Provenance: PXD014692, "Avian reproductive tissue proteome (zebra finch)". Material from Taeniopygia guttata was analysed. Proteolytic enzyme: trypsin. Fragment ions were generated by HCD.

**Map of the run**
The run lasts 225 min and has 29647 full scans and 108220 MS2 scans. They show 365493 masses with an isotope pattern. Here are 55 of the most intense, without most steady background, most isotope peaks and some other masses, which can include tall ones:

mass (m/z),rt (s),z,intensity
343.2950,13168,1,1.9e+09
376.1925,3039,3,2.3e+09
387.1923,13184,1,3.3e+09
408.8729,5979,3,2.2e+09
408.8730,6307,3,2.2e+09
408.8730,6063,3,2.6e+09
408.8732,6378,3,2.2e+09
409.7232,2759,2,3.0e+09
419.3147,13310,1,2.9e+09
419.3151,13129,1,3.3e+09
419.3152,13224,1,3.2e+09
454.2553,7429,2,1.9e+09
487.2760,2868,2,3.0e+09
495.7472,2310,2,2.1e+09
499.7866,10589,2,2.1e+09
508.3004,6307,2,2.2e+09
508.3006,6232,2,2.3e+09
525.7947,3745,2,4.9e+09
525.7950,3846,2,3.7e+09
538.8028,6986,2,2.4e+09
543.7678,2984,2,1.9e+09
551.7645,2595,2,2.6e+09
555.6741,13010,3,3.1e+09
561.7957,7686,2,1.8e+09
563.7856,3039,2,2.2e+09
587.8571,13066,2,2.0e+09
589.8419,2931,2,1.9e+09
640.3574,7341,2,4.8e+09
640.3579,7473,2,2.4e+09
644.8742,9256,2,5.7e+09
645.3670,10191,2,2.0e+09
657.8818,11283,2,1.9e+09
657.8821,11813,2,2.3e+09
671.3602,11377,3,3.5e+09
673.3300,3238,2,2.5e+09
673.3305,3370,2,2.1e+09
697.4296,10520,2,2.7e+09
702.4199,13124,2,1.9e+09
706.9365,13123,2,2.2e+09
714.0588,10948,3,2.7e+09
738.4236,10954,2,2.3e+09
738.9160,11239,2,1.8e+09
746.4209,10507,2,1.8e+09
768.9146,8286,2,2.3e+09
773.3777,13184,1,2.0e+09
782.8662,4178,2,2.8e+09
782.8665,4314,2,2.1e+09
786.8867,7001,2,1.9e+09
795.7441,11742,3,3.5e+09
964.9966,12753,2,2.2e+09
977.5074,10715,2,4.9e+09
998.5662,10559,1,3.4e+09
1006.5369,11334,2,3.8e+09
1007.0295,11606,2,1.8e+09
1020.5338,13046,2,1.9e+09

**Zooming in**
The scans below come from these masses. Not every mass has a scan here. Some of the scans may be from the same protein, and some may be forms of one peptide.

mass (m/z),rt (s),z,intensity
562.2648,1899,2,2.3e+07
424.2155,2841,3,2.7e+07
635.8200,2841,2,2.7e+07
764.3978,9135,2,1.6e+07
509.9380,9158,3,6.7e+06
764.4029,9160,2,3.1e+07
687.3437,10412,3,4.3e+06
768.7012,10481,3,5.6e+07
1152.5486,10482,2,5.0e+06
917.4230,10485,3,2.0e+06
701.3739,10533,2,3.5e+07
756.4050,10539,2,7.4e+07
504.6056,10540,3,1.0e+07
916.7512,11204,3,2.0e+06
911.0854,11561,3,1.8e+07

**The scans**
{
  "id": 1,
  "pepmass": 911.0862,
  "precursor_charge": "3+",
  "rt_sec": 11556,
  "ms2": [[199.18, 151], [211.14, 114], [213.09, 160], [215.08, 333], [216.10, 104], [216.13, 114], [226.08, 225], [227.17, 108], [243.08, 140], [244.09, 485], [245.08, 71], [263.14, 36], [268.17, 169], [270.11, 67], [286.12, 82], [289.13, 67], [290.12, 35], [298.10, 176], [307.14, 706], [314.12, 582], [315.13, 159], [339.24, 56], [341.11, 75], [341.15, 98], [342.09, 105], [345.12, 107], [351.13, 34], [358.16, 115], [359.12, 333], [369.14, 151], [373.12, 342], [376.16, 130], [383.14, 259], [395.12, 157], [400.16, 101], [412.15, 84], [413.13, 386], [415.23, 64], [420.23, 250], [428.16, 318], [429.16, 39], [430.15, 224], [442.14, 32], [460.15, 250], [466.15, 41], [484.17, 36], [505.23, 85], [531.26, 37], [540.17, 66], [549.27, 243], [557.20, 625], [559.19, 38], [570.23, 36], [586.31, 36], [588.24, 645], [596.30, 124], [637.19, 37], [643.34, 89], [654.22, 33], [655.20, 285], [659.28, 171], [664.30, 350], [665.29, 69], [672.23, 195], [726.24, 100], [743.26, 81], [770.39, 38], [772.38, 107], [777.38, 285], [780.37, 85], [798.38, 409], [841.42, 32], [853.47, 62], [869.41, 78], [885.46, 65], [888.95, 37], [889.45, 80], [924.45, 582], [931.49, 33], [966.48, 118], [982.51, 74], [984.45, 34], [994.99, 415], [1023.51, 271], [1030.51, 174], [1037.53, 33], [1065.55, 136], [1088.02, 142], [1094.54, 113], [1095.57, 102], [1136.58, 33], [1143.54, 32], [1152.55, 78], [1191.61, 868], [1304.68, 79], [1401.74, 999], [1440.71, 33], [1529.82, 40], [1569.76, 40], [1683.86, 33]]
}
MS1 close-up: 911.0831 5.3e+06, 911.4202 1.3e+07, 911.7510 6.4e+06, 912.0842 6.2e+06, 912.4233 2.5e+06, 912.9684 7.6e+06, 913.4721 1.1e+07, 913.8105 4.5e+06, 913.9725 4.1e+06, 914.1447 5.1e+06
Marked peaks:
ion	m/z
y2 +C[+57.0215]K	307.14
y3 +I	420.23
y4 +E	549.27
y5 +D	664.30
y6 +L	777.38
y7 +F	924.45
y8 +V	1023.51
y9 +A	1094.54
y10 +P	1191.61
y10++	596.30
y11 +L	1304.68
y12 +P	1401.74
y15++ +C[+57.0215]SK	888.95
y17++ +PD	994.99
y18++ +A	1030.51
y19++ +D	1088.02
y20++ +E	1152.55
b2 +C[+39.9949]V	243.08
b3 +A	314.12
b4 +N	428.16
b5 +E	557.20
b6 +D	672.23
b7 +A	743.26
y2-H2O	289.13
y2-NH3	290.12
y4-H2O	531.26
y20-H2O++	1143.54
b5-NH3	540.17
b6-H2O	654.22
b6-NH3	655.20
b7-NH3	726.24
a2	215.08
a3	286.12
a4	400.16
PL internal	211.14
PD internal	213.09
NE-CO internal	216.10
SK internal	216.13
NE-H2O internal	226.08
NE internal	244.09
ED internal	245.08
PAV internal	268.17
ANE internal	315.13
KPL internal	339.24
NED-H2O internal	341.11
LDE internal	358.16
NED internal	359.12
PDC[+57.0215] internal	373.12
C[+57.0215]SK internal	376.16
PAVF internal	415.23
ANED internal	430.15
PDC[+57.0215]S internal	460.15
FLDE internal	505.23
PDC[+57.0215]SK internal	588.24
PAVFLD internal	643.34
Proposed peptide: C[+39.9949]VANEDAPDC[+57.0215]SKPLPAVFLDEIC[+57.0215]K 0.75; else something unlisted 0.25

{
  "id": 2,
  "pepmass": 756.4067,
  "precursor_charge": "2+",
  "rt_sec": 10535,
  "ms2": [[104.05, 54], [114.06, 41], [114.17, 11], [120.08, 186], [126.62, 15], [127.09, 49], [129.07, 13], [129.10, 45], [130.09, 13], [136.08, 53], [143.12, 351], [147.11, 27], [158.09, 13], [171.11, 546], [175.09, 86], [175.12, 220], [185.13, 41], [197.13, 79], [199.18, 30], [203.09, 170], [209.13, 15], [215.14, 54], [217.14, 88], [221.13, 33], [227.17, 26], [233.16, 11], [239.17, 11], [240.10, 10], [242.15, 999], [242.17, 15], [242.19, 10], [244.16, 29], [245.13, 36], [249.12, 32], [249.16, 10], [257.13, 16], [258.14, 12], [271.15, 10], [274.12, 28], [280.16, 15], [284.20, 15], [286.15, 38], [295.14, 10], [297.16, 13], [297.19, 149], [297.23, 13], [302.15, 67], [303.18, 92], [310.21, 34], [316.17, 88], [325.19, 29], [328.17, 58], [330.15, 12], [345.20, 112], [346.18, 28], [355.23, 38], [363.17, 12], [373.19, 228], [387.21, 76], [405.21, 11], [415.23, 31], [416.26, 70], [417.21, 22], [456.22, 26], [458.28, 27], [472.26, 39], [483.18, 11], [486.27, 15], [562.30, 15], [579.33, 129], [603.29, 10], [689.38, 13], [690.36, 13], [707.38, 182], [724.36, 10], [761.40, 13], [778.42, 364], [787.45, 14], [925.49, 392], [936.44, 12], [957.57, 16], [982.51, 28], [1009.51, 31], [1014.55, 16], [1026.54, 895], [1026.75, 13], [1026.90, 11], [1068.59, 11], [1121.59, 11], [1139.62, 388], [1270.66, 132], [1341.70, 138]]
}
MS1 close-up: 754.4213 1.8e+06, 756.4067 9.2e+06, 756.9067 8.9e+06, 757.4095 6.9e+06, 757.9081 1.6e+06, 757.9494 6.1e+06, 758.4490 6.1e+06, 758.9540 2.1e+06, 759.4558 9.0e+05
Marked peaks:
ion	m/z
y1 +R	175.12
y2 +Q	303.18
y3 +L	416.26
y4 +Y	579.33
y5 +Q	707.38
y6 +A	778.42
y7 +F	925.49
y8 +T	1026.54
y9 +I	1139.62
y10 +M	1270.66
y11 +A	1341.70
b2 +AV	171.11
b3 +A	242.15
b4 +M	373.19
b5 +I	486.27
y1-NH3	158.09
y2-NH3	286.15
y4-NH3	562.30
y5-NH3	690.36
y6-NH3	761.40
y8-NH3	1009.51
a2	143.12
a4	345.20
a5	458.28
AM-CO internal	175.09
IT-H2O internal	197.13
AM internal	203.09
IT internal	215.14
MI-CO internal	217.14
TF-CO internal	221.13
MI internal	245.13
TF internal	249.12
VAM internal	302.15
AMI internal	316.17
AQY internal	363.17
Imm-M	104.05
Imm-F	120.08
Imm-Y	136.08
Proposed peptide: AVAMITFAQYLQR 0.99

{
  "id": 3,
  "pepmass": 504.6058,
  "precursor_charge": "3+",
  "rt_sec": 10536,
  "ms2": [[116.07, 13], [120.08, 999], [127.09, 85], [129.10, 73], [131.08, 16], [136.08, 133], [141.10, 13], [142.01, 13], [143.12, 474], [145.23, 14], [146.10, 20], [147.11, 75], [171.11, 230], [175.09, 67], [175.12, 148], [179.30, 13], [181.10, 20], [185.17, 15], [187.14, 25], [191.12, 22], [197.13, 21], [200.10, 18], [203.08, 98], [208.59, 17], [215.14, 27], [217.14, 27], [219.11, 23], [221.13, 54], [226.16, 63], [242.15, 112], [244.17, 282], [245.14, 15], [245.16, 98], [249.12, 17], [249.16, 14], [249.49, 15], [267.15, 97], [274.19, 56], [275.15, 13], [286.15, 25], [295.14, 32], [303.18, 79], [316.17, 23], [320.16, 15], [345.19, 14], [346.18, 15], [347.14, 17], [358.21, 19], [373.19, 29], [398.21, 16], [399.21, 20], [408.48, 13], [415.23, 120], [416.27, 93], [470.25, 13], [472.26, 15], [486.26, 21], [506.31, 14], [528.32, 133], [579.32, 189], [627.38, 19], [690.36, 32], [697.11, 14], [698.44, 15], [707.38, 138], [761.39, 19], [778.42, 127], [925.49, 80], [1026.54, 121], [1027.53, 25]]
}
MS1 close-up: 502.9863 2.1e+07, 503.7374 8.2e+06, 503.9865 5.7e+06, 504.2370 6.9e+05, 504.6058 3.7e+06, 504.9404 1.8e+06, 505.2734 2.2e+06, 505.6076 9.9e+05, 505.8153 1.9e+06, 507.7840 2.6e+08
The same neutral mass as scan 2, at another charge and at about the same time. Shared peaks include that scan's b4, y1, y2, y4, y5, y6, y7 and y8.
Marked peaks:
ion	m/z
y1 +R	175.12
y2 +Q	303.18
y4 +YL	579.32
y5 +Q	707.38
y6 +A	778.42
y7 +F	925.49
y8 +T	1026.54
b2 +AV	171.11
b3 +A	242.15
b4 +M	373.19
y2-NH3	286.15
y5-NH3	690.36
y6-NH3	761.39
a2	143.12
a4	345.19
AM-CO internal	175.09
IT-CO internal	187.14
FA-CO internal	191.12
IT-H2O internal	197.13
AQ internal	200.10
AM internal	203.08
IT internal	215.14
FA internal	219.11
TF-CO internal	221.13
TF internal	249.12
AMI internal	316.17
TFA internal	320.16
MIT internal	346.18
Imm-F	120.08
Imm-Y	136.08
Proposed peptide: AVAMITFAQYLQR 0.99

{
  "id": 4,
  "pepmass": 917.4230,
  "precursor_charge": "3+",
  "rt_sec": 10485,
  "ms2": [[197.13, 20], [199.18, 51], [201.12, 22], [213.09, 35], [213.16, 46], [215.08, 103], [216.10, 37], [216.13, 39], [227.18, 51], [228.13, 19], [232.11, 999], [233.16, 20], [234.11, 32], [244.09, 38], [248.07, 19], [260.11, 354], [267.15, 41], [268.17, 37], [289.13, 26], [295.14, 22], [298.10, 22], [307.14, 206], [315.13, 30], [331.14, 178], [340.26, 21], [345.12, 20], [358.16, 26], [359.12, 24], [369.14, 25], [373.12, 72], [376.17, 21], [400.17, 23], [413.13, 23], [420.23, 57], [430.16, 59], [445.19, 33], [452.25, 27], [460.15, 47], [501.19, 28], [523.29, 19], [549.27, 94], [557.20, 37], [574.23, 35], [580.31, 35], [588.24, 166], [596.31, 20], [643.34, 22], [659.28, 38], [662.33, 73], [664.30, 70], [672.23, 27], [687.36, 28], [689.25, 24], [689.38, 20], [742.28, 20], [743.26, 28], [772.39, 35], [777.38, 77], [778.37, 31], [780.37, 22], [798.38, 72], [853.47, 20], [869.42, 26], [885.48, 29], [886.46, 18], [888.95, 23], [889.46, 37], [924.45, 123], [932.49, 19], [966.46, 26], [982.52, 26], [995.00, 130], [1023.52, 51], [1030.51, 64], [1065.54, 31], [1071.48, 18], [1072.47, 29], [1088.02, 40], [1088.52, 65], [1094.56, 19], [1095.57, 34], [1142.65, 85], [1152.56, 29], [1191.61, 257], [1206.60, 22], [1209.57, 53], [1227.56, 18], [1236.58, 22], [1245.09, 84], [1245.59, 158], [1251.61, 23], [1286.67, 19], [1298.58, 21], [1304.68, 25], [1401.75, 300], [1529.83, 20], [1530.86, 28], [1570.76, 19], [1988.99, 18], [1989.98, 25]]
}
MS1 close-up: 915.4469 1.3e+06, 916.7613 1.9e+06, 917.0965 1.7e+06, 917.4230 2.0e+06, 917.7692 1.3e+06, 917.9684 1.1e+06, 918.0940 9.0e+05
Marked peaks:
ion	m/z
y2 +C[+57.0215]K	307.14
y3 +I	420.23
y4 +E	549.27
y5 +D	664.30
y6 +L	777.38
y7 +F	924.45
y8 +V	1023.52
y9 +A	1094.56
y10 +P	1191.61
y10++	596.31
y11 +L	1304.68
y12 +P	1401.75
y13 +K	1529.83
y15++ +C[+57.0215]S	888.95
y17 +PD	1988.99
y17++	995.00
y18++ +A	1030.51
y19++ +D	1088.02
y20++ +E	1152.56
y21++ +N	1209.57
y22++ +A	1245.09
b2 +C[+57.0215]V	260.11
b3 +A	331.14
b4 +N	445.19
b5 +E	574.23
b6 +D	689.25
y2-H2O	289.13
y11-H2O	1286.67
y22-NH3++	1236.58
b5-NH3	557.20
b6-NH3	672.23
b7-H2O	742.28
b7-NH3	743.26
a2	232.11
PD internal	213.09
NE-CO internal	216.10
SK internal	216.13
NE internal	244.09
C[+57.0215]S internal	248.07
PAV internal	268.17
ANE internal	315.13
LDE internal	358.16
NED internal	359.12
PDC[+57.0215] internal	373.12
ANED internal	430.16
PDC[+57.0215]S internal	460.15
PDC[+57.0215]SK internal	588.24
PAVFLD internal	643.34
y15++ iso1	889.46
y19++ iso1	1088.52
y22++ iso1	1245.59
y17 iso1	1989.98
Proposed peptide: C[+57.0215]VANEDAPDC[+57.0215]SKPLPAVFLDEIC[+57.0215]K isolated at M+2 0.99

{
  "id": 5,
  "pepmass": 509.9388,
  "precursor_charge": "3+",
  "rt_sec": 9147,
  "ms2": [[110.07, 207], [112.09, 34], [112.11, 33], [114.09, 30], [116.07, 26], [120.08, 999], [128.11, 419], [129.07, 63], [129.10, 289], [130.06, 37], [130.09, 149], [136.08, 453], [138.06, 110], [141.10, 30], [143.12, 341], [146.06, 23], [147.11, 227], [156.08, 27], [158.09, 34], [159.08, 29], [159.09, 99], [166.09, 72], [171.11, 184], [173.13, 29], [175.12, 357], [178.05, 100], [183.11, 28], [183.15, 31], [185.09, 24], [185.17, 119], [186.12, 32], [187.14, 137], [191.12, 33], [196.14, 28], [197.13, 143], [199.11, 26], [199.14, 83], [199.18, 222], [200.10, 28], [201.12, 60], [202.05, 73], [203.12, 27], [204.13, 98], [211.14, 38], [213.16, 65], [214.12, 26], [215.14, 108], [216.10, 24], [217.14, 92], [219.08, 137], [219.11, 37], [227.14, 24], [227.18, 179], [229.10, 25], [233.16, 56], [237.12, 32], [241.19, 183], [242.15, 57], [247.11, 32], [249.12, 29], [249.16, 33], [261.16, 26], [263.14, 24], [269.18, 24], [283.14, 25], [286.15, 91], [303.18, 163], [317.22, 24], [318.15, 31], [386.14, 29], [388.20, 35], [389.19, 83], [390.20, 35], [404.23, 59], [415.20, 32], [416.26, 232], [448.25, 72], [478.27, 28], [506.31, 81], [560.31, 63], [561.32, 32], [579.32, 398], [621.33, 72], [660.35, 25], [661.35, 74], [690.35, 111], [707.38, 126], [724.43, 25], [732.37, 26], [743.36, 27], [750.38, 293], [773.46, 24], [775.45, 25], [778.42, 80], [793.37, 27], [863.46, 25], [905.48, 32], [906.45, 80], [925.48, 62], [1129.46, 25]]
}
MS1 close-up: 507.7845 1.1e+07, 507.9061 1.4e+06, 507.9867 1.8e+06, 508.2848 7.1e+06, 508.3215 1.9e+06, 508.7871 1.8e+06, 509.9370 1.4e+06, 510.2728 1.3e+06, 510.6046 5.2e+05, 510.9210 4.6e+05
Relative to scan 2, the neutral mass is about 16.00 Da heavier. The peaks in common include that scan's b3, y1, y2, y3, y4, y5, y6 and y7. Shifted by that mass: that scan's b4 to 389.19.
Marked peaks:
ion	m/z
y1 +R	175.12
y2 +Q	303.18
y3 +L	416.26
y4 +Y	579.32
y5 +Q	707.38
y6 +A	778.42
y7 +F	925.48
b2 +AV	171.11
b3 +A	242.15
b4 +M[+15.9949]	389.19
b7 +ITF	750.38
y1-NH3	158.09
y2-NH3	286.15
y5-NH3	690.35
b7-H2O	732.37
a2	143.12
IT-CO internal	187.14
FA-CO internal	191.12
IT-H2O internal	197.13
AQ internal	200.10
IT internal	215.14
AM[+15.9949] internal	219.08
FA internal	219.11
TF internal	249.12
VAM[+15.9949] internal	318.15
Imm-R-NH3	112.09
Imm-F	120.08
Imm-Y	136.08
Proposed peptide: AVAM[+15.9949]ITFAQYLQR 0.99

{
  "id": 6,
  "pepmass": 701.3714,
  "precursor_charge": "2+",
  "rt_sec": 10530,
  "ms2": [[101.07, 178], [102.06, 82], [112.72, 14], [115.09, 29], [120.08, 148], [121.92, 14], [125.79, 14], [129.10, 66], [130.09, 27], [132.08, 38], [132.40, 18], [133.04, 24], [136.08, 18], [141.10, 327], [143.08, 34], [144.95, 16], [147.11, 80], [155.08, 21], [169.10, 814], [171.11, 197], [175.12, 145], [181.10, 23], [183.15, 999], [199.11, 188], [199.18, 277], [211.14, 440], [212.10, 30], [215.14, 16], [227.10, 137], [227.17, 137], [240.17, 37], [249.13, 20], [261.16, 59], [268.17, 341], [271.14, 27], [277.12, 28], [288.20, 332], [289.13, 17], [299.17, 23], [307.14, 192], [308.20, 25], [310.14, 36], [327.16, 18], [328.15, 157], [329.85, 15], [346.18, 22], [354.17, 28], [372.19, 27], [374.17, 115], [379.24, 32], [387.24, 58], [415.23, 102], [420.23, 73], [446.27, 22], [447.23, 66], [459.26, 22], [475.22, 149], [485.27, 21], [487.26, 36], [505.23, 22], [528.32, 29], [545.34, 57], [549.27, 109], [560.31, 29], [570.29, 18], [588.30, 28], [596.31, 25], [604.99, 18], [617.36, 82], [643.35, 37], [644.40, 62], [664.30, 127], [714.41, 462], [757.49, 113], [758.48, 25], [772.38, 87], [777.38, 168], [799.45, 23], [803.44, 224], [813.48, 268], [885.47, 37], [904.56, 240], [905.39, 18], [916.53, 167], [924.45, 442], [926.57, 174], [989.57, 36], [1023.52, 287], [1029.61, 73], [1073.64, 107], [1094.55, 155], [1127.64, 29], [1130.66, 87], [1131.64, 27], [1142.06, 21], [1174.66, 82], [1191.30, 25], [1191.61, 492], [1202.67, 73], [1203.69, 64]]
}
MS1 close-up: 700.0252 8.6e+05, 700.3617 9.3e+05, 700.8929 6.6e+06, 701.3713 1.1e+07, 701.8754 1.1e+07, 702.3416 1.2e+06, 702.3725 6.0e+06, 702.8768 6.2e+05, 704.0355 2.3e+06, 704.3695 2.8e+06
Marked peaks:
ion	m/z
y1 +K	147.11
y2 +C[+57.0215]	307.14
y3 +I	420.23
y4 +E	549.27
y5 +D	664.30
y6 +L	777.38
y7 +F	924.45
y8 +V	1023.52
y9 +A	1094.55
y10 +P	1191.61
y10++	596.31
b2 +PL	211.14
b3 +P	308.20
b4 +A	379.24
y1-H2O	129.10
y1-NH3	130.09
y2-H2O	289.13
a2	183.15
PAV internal	268.17
PAVF internal	415.23
FLDE internal	505.23
PAVFL internal	528.32
PAVFLD internal	643.35
Imm-E	102.06
Imm-F	120.08
Imm-C(cam)	133.04
Proposed peptide: PLPAVFLDEIC[+57.0215]K 0.99

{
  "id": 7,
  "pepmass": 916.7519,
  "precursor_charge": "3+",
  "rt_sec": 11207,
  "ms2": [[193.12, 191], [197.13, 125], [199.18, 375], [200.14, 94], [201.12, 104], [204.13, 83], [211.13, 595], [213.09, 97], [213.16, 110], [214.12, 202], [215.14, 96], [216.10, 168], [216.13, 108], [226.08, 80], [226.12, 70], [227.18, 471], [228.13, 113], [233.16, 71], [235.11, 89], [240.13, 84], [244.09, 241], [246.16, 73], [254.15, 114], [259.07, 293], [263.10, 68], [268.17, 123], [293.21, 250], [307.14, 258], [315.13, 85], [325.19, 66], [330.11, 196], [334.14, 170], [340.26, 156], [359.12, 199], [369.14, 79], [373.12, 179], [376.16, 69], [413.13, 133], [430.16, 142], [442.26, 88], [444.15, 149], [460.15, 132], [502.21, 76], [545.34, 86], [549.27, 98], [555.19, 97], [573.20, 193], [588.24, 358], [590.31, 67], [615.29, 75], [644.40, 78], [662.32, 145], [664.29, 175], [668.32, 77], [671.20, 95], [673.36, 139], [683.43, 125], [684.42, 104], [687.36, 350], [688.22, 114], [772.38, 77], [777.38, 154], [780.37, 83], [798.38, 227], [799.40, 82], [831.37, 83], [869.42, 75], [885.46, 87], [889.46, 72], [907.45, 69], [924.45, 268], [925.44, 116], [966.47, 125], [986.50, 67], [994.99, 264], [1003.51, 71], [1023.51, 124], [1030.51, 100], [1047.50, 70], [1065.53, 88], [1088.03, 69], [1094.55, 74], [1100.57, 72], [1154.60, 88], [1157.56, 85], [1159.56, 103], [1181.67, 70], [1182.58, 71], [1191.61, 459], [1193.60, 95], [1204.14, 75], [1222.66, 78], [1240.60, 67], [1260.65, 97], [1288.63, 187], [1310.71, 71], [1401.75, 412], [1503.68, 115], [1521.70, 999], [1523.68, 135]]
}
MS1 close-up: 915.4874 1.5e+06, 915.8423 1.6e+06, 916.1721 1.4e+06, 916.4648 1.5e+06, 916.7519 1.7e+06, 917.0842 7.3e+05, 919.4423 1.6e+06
Compared with scan 6, this peptide measures about 1346.51 Da heavier. Shared peaks include that scan's y2, y4, y5, y6, y7, y8, y9 and y10.
Marked peaks:
ion	m/z
y2 +C[+57.0215]K	307.14
y4 +EI	549.27
y5 +D	664.29
y6 +L	777.38
y7 +F	924.45
y8 +V	1023.51
y9 +A	1094.55
y10 +P	1191.61
y12 +PL	1401.75
y17++	994.99
y18++ +A	1030.51
y19++ +D	1088.03
Proposed peptide: C[+57.0215]VANEDAPDC[+57.0215]SKPLPAVFLDEIC[+57.0215]K 0.90

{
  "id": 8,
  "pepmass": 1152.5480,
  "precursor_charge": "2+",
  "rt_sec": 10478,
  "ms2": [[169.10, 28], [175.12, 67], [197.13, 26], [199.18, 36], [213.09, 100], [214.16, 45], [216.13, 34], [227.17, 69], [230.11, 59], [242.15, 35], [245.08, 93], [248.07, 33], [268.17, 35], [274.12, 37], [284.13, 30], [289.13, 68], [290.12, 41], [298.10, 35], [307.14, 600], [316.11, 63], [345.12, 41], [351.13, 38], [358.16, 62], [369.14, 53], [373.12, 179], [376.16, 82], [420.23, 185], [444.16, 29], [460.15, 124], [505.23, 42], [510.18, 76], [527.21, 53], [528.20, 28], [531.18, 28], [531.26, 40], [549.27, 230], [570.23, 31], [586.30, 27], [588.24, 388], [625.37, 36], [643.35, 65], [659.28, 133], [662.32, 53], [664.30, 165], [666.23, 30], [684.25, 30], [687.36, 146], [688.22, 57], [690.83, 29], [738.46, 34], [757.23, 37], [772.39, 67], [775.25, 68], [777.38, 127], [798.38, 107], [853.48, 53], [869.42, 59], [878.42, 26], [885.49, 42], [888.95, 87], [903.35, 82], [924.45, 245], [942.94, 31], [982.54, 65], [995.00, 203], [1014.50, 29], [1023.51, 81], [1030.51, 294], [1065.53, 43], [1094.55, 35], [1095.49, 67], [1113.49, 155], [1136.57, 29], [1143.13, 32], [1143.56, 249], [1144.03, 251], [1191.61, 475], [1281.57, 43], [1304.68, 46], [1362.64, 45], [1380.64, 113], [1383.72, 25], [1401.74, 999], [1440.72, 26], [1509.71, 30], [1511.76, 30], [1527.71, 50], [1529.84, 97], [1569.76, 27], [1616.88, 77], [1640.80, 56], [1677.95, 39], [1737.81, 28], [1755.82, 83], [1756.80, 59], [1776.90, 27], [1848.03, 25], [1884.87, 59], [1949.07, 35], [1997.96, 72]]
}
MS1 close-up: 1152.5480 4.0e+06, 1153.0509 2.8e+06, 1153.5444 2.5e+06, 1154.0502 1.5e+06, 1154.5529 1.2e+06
Relative to scan 7, this peptide measures about 444.15 Da lighter. Shared peaks include that scan's y6, y7, y8, y9, y10, y12, y17++ and y18++.
Marked peaks:
ion	m/z
y2 +C[+57.0215]K	307.14
y3 +I	420.23
y4 +E	549.27
y5 +D	664.30
y6 +L	777.38
y7 +F	924.45
y8 +V	1023.51
y9 +A	1094.55
y10 +P	1191.61
y11 +L	1304.68
y12 +P	1401.74
y13 +K	1529.84
y14 +S	1616.88
y15 +C[+57.0215]	1776.90
y15++	888.95
y17++ +PD	995.00
y18++ +A	1030.51
b2 +ED	245.08
b3 +A	316.11
b5 +PD	528.20
b6 +C[+57.0215]	688.22
b7 +S	775.25
b8 +K	903.35
b10 +PL	1113.49
b12 +PA	1281.57
b13 +V	1380.64
b13++	690.83
b14 +F	1527.71
b15 +L	1640.80
b16 +D	1755.82
b16++	878.42
b17 +E	1884.87
b17++	942.94
b18 +I	1997.96
y2-H2O	289.13
y2-NH3	290.12
y4-H2O	531.26
b3-H2O	298.10
b5-H2O	510.18
b13-H2O	1362.64
b14-H2O	1509.71
b16-H2O	1737.81
b16-H2O++	869.42
prec-NH3++	1144.03
AP internal	169.10
PD internal	213.09
SK internal	216.13
C[+57.0215]S internal	248.07
PAV internal	268.17
IC[+57.0215] internal	274.12
DAP internal	284.13
LDE internal	358.16
PDC[+57.0215] internal	373.12
APDC[+57.0215] internal	444.16
PDC[+57.0215]S internal	460.15
FLDE internal	505.23
PDC[+57.0215]SK internal	588.24
PLPAVF internal	625.37
PAVFLD internal	643.35
Proposed peptide: EDAPDC[+57.0215]SKPLPAVFLDEIC[+57.0215]K 0.99

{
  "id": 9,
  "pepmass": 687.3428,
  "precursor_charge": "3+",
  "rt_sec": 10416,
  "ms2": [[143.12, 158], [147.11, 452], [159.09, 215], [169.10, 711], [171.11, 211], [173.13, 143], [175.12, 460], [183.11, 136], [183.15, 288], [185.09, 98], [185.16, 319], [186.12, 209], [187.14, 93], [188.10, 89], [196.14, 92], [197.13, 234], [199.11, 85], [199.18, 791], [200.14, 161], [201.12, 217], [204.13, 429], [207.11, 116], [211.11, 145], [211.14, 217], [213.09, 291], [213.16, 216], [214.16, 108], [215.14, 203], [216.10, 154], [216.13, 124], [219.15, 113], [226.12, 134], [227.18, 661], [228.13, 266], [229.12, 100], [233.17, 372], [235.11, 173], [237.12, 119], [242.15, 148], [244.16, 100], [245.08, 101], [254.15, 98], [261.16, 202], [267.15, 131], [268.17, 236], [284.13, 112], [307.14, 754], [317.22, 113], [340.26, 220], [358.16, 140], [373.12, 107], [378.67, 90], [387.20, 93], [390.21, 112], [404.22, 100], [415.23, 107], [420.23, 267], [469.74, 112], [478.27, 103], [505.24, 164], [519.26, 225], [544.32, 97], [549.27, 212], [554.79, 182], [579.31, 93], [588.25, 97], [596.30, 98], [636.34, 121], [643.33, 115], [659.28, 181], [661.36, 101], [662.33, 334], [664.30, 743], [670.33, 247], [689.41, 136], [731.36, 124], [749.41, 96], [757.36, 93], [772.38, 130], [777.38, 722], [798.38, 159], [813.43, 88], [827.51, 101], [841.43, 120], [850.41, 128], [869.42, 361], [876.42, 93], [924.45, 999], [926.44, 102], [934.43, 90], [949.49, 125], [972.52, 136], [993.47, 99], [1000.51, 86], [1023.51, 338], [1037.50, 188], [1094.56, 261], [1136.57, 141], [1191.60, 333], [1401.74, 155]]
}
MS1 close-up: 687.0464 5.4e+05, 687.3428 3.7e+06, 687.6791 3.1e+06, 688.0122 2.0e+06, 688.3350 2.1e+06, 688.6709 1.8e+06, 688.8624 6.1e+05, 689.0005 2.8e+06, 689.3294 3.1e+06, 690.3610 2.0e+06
Relative to scan 8, this peptide measures about 244.07 Da lighter. The peaks in common include scan 8's y4, y5, y6, y7, y8, y9, y10 and y12. Moved by the same mass: scan 8's b5 to 284.13 (b3 here), b8 to 659.28 (b6 here), b10 to 869.42 (b8 here), b12 to 1037.50 (b10 here), b13 to 1136.57 (b11 here).
Marked peaks:
ion	m/z
y1 +K	147.11
y2 +C[+57.0215]	307.14
y3 +I	420.23
y4 +E	549.27
y5 +D	664.30
y6 +L	777.38
y7 +F	924.45
y8 +V	1023.51
y9 +A	1094.56
y10 +P	1191.60
y10++	596.30
y12 +PL	1401.74
b2 +AP	169.10
b3 +D	284.13
b6 +C[+57.0215]SK	659.28
b7++ +P	378.67
b8 +L	869.42
b10 +PA	1037.50
b10++	519.26
b11 +V	1136.57
PAV internal	268.17
LDE internal	358.16
PDC[+57.0215] internal	373.12
PAVF internal	415.23
PDC[+57.0215]SK internal	588.25
Proposed peptide: APDC[+57.0215]SKPLPAVFLDEIC[+57.0215]K 0.99

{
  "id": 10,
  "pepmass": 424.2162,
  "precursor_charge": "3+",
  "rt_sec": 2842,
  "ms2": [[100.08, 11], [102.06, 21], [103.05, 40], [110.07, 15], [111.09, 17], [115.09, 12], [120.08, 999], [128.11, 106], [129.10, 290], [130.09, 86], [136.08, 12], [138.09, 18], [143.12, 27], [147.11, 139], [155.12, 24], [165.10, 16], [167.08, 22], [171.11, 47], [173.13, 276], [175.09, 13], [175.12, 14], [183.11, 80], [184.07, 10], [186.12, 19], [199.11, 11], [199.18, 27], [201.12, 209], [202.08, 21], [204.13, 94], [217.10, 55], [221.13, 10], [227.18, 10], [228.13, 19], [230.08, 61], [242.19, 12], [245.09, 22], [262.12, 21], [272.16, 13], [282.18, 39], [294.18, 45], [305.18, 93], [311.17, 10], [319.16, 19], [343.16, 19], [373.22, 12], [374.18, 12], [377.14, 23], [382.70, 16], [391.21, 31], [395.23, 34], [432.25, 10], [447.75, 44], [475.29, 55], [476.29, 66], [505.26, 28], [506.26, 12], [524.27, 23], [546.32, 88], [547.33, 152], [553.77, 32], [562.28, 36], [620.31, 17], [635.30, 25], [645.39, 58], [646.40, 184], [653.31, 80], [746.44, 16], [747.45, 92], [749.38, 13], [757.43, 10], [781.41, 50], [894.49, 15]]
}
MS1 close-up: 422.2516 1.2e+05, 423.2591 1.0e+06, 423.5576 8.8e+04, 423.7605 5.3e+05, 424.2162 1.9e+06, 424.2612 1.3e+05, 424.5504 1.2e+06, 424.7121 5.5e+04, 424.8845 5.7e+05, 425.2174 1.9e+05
Marked peaks:
ion	m/z
y1 +K	147.11
y2 +F	294.18
y3 +T	395.23
y4 +E	524.27
y5 +E	653.31
y6 +K	781.41
y6++	391.21
y7 +L	894.49
y7++	447.75
y8++ +D	505.26
y9++ +N	562.28
b2 +FN	262.12
b3 +D	377.14
y1-H2O	129.10
y1-NH3	130.09
y4-H2O	506.26
y5-H2O	635.30
y6-NH3++	382.70
b2-NH3	245.09
ND-CO internal	202.08
ND internal	230.08
LK internal	242.19
NDL internal	343.16
Imm-E	102.06
Imm-F	120.08
Proposed peptide: FNDLKEETFK 0.99
Looks chimeric with: VTVAGLTGK, 2+, precursor 423.26. Ions: b2 201.12, y2 204.13, y3 305.18, y5 475.29, y6 546.32, y7 645.39, y8 746.44

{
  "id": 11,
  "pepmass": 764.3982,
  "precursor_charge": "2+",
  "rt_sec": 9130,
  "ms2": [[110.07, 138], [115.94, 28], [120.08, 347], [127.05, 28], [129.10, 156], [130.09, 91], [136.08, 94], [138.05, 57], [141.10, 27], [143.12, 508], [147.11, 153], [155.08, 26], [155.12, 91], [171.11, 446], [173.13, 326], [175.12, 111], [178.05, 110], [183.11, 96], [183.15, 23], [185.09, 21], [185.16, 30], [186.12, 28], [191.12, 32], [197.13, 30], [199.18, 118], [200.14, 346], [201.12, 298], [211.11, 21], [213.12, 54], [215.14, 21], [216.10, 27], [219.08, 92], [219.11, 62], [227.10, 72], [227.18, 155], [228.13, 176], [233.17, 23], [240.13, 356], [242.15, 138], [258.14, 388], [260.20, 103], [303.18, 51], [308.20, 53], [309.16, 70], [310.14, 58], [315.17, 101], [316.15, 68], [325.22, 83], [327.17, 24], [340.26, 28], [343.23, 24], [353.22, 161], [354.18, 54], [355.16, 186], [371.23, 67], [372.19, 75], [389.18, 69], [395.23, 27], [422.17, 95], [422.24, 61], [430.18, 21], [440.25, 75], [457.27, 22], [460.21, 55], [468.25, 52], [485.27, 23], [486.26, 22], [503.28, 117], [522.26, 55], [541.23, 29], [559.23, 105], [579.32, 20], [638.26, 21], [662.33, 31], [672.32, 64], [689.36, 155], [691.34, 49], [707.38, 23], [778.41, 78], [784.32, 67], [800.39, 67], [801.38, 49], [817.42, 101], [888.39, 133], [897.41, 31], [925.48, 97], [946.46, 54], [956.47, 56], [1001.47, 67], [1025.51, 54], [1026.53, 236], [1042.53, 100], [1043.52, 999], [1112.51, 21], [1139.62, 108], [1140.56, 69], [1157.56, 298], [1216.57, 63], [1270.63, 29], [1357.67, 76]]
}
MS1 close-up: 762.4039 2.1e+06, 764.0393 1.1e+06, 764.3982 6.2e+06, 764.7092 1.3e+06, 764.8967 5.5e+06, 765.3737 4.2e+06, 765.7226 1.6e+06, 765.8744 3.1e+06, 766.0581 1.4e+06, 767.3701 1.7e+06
Same neutral mass as scan 5, in a different charge state and at about the same time. Recurring here: scan 5's b3, b4, y1, y2, y4, y5, y6 and y7.
Marked peaks:
ion	m/z
y1 +R	175.12
y2 +Q	303.18
y4 +YL	579.32
y5 +Q	707.38
y6 +A	778.41
y7 +F	925.48
y8 +T	1026.53
y9 +I	1139.62
b2 +AV	171.11
b3 +A	242.15
b4 +M[+15.9949]	389.18
a2	143.12
Imm-F	120.08
Imm-Y	136.08
Proposed peptide: AVAM[+15.9949]ITFAQYLQR 0.90

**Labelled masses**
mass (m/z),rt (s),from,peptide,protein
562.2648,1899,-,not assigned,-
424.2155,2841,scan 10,FNDLKEETFK,Albumin (A0A674HGM4)
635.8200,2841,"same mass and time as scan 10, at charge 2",FNDLKEETFK,Albumin (A0A674HGM4)
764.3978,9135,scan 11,AVAM[+15.9949]ITFAQYLQR,Albumin (A0A674HGM4)
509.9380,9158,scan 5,AVAM[+15.9949]ITFAQYLQR,Albumin (A0A674HGM4)
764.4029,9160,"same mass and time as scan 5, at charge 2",AVAM[+15.9949]ITFAQYLQR,Albumin (A0A674HGM4)
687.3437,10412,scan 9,APDC[+57.0215]SKPLPAVFLDEIC[+57.0215]K,Albumin (A0A674HGM4)
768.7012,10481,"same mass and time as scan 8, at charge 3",EDAPDC[+57.0215]SKPLPAVFLDEIC[+57.0215]K,Albumin (A0A674HGM4)
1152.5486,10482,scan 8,EDAPDC[+57.0215]SKPLPAVFLDEIC[+57.0215]K,Albumin (A0A674HGM4)
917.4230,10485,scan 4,C[+57.0215]VANEDAPDC[+57.0215]SKPLPAVFLDEIC[+57.0215]K isolated at M+2,Albumin (A0A674HGM4)
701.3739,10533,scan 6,PLPAVFLDEIC[+57.0215]K,Albumin (A0A674HGM4)
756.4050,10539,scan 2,AVAMITFAQYLQR,Albumin (A0A674HGM4)
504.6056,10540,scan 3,AVAMITFAQYLQR,Albumin (A0A674HGM4)
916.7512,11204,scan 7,C[+57.0215]VANEDAPDC[+57.0215]SKPLPAVFLDEIC[+57.0215]K,Albumin (A0A674HGM4)
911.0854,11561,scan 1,C[+39.9949]VANEDAPDC[+57.0215]SKPLPAVFLDEIC[+57.0215]K (uncertain),"Albumin (A0A674HGM4), if the peptide is right"

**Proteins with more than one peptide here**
- Scans 2, 3, 4, 5, 6, 7, 8, 9, 10 and 11: 6 peptides of Albumin (LOC751979, A0A674HGM4). These scans cover residues 38-60 and 80-103 of its 615 residues. Scan 1 may belong here too.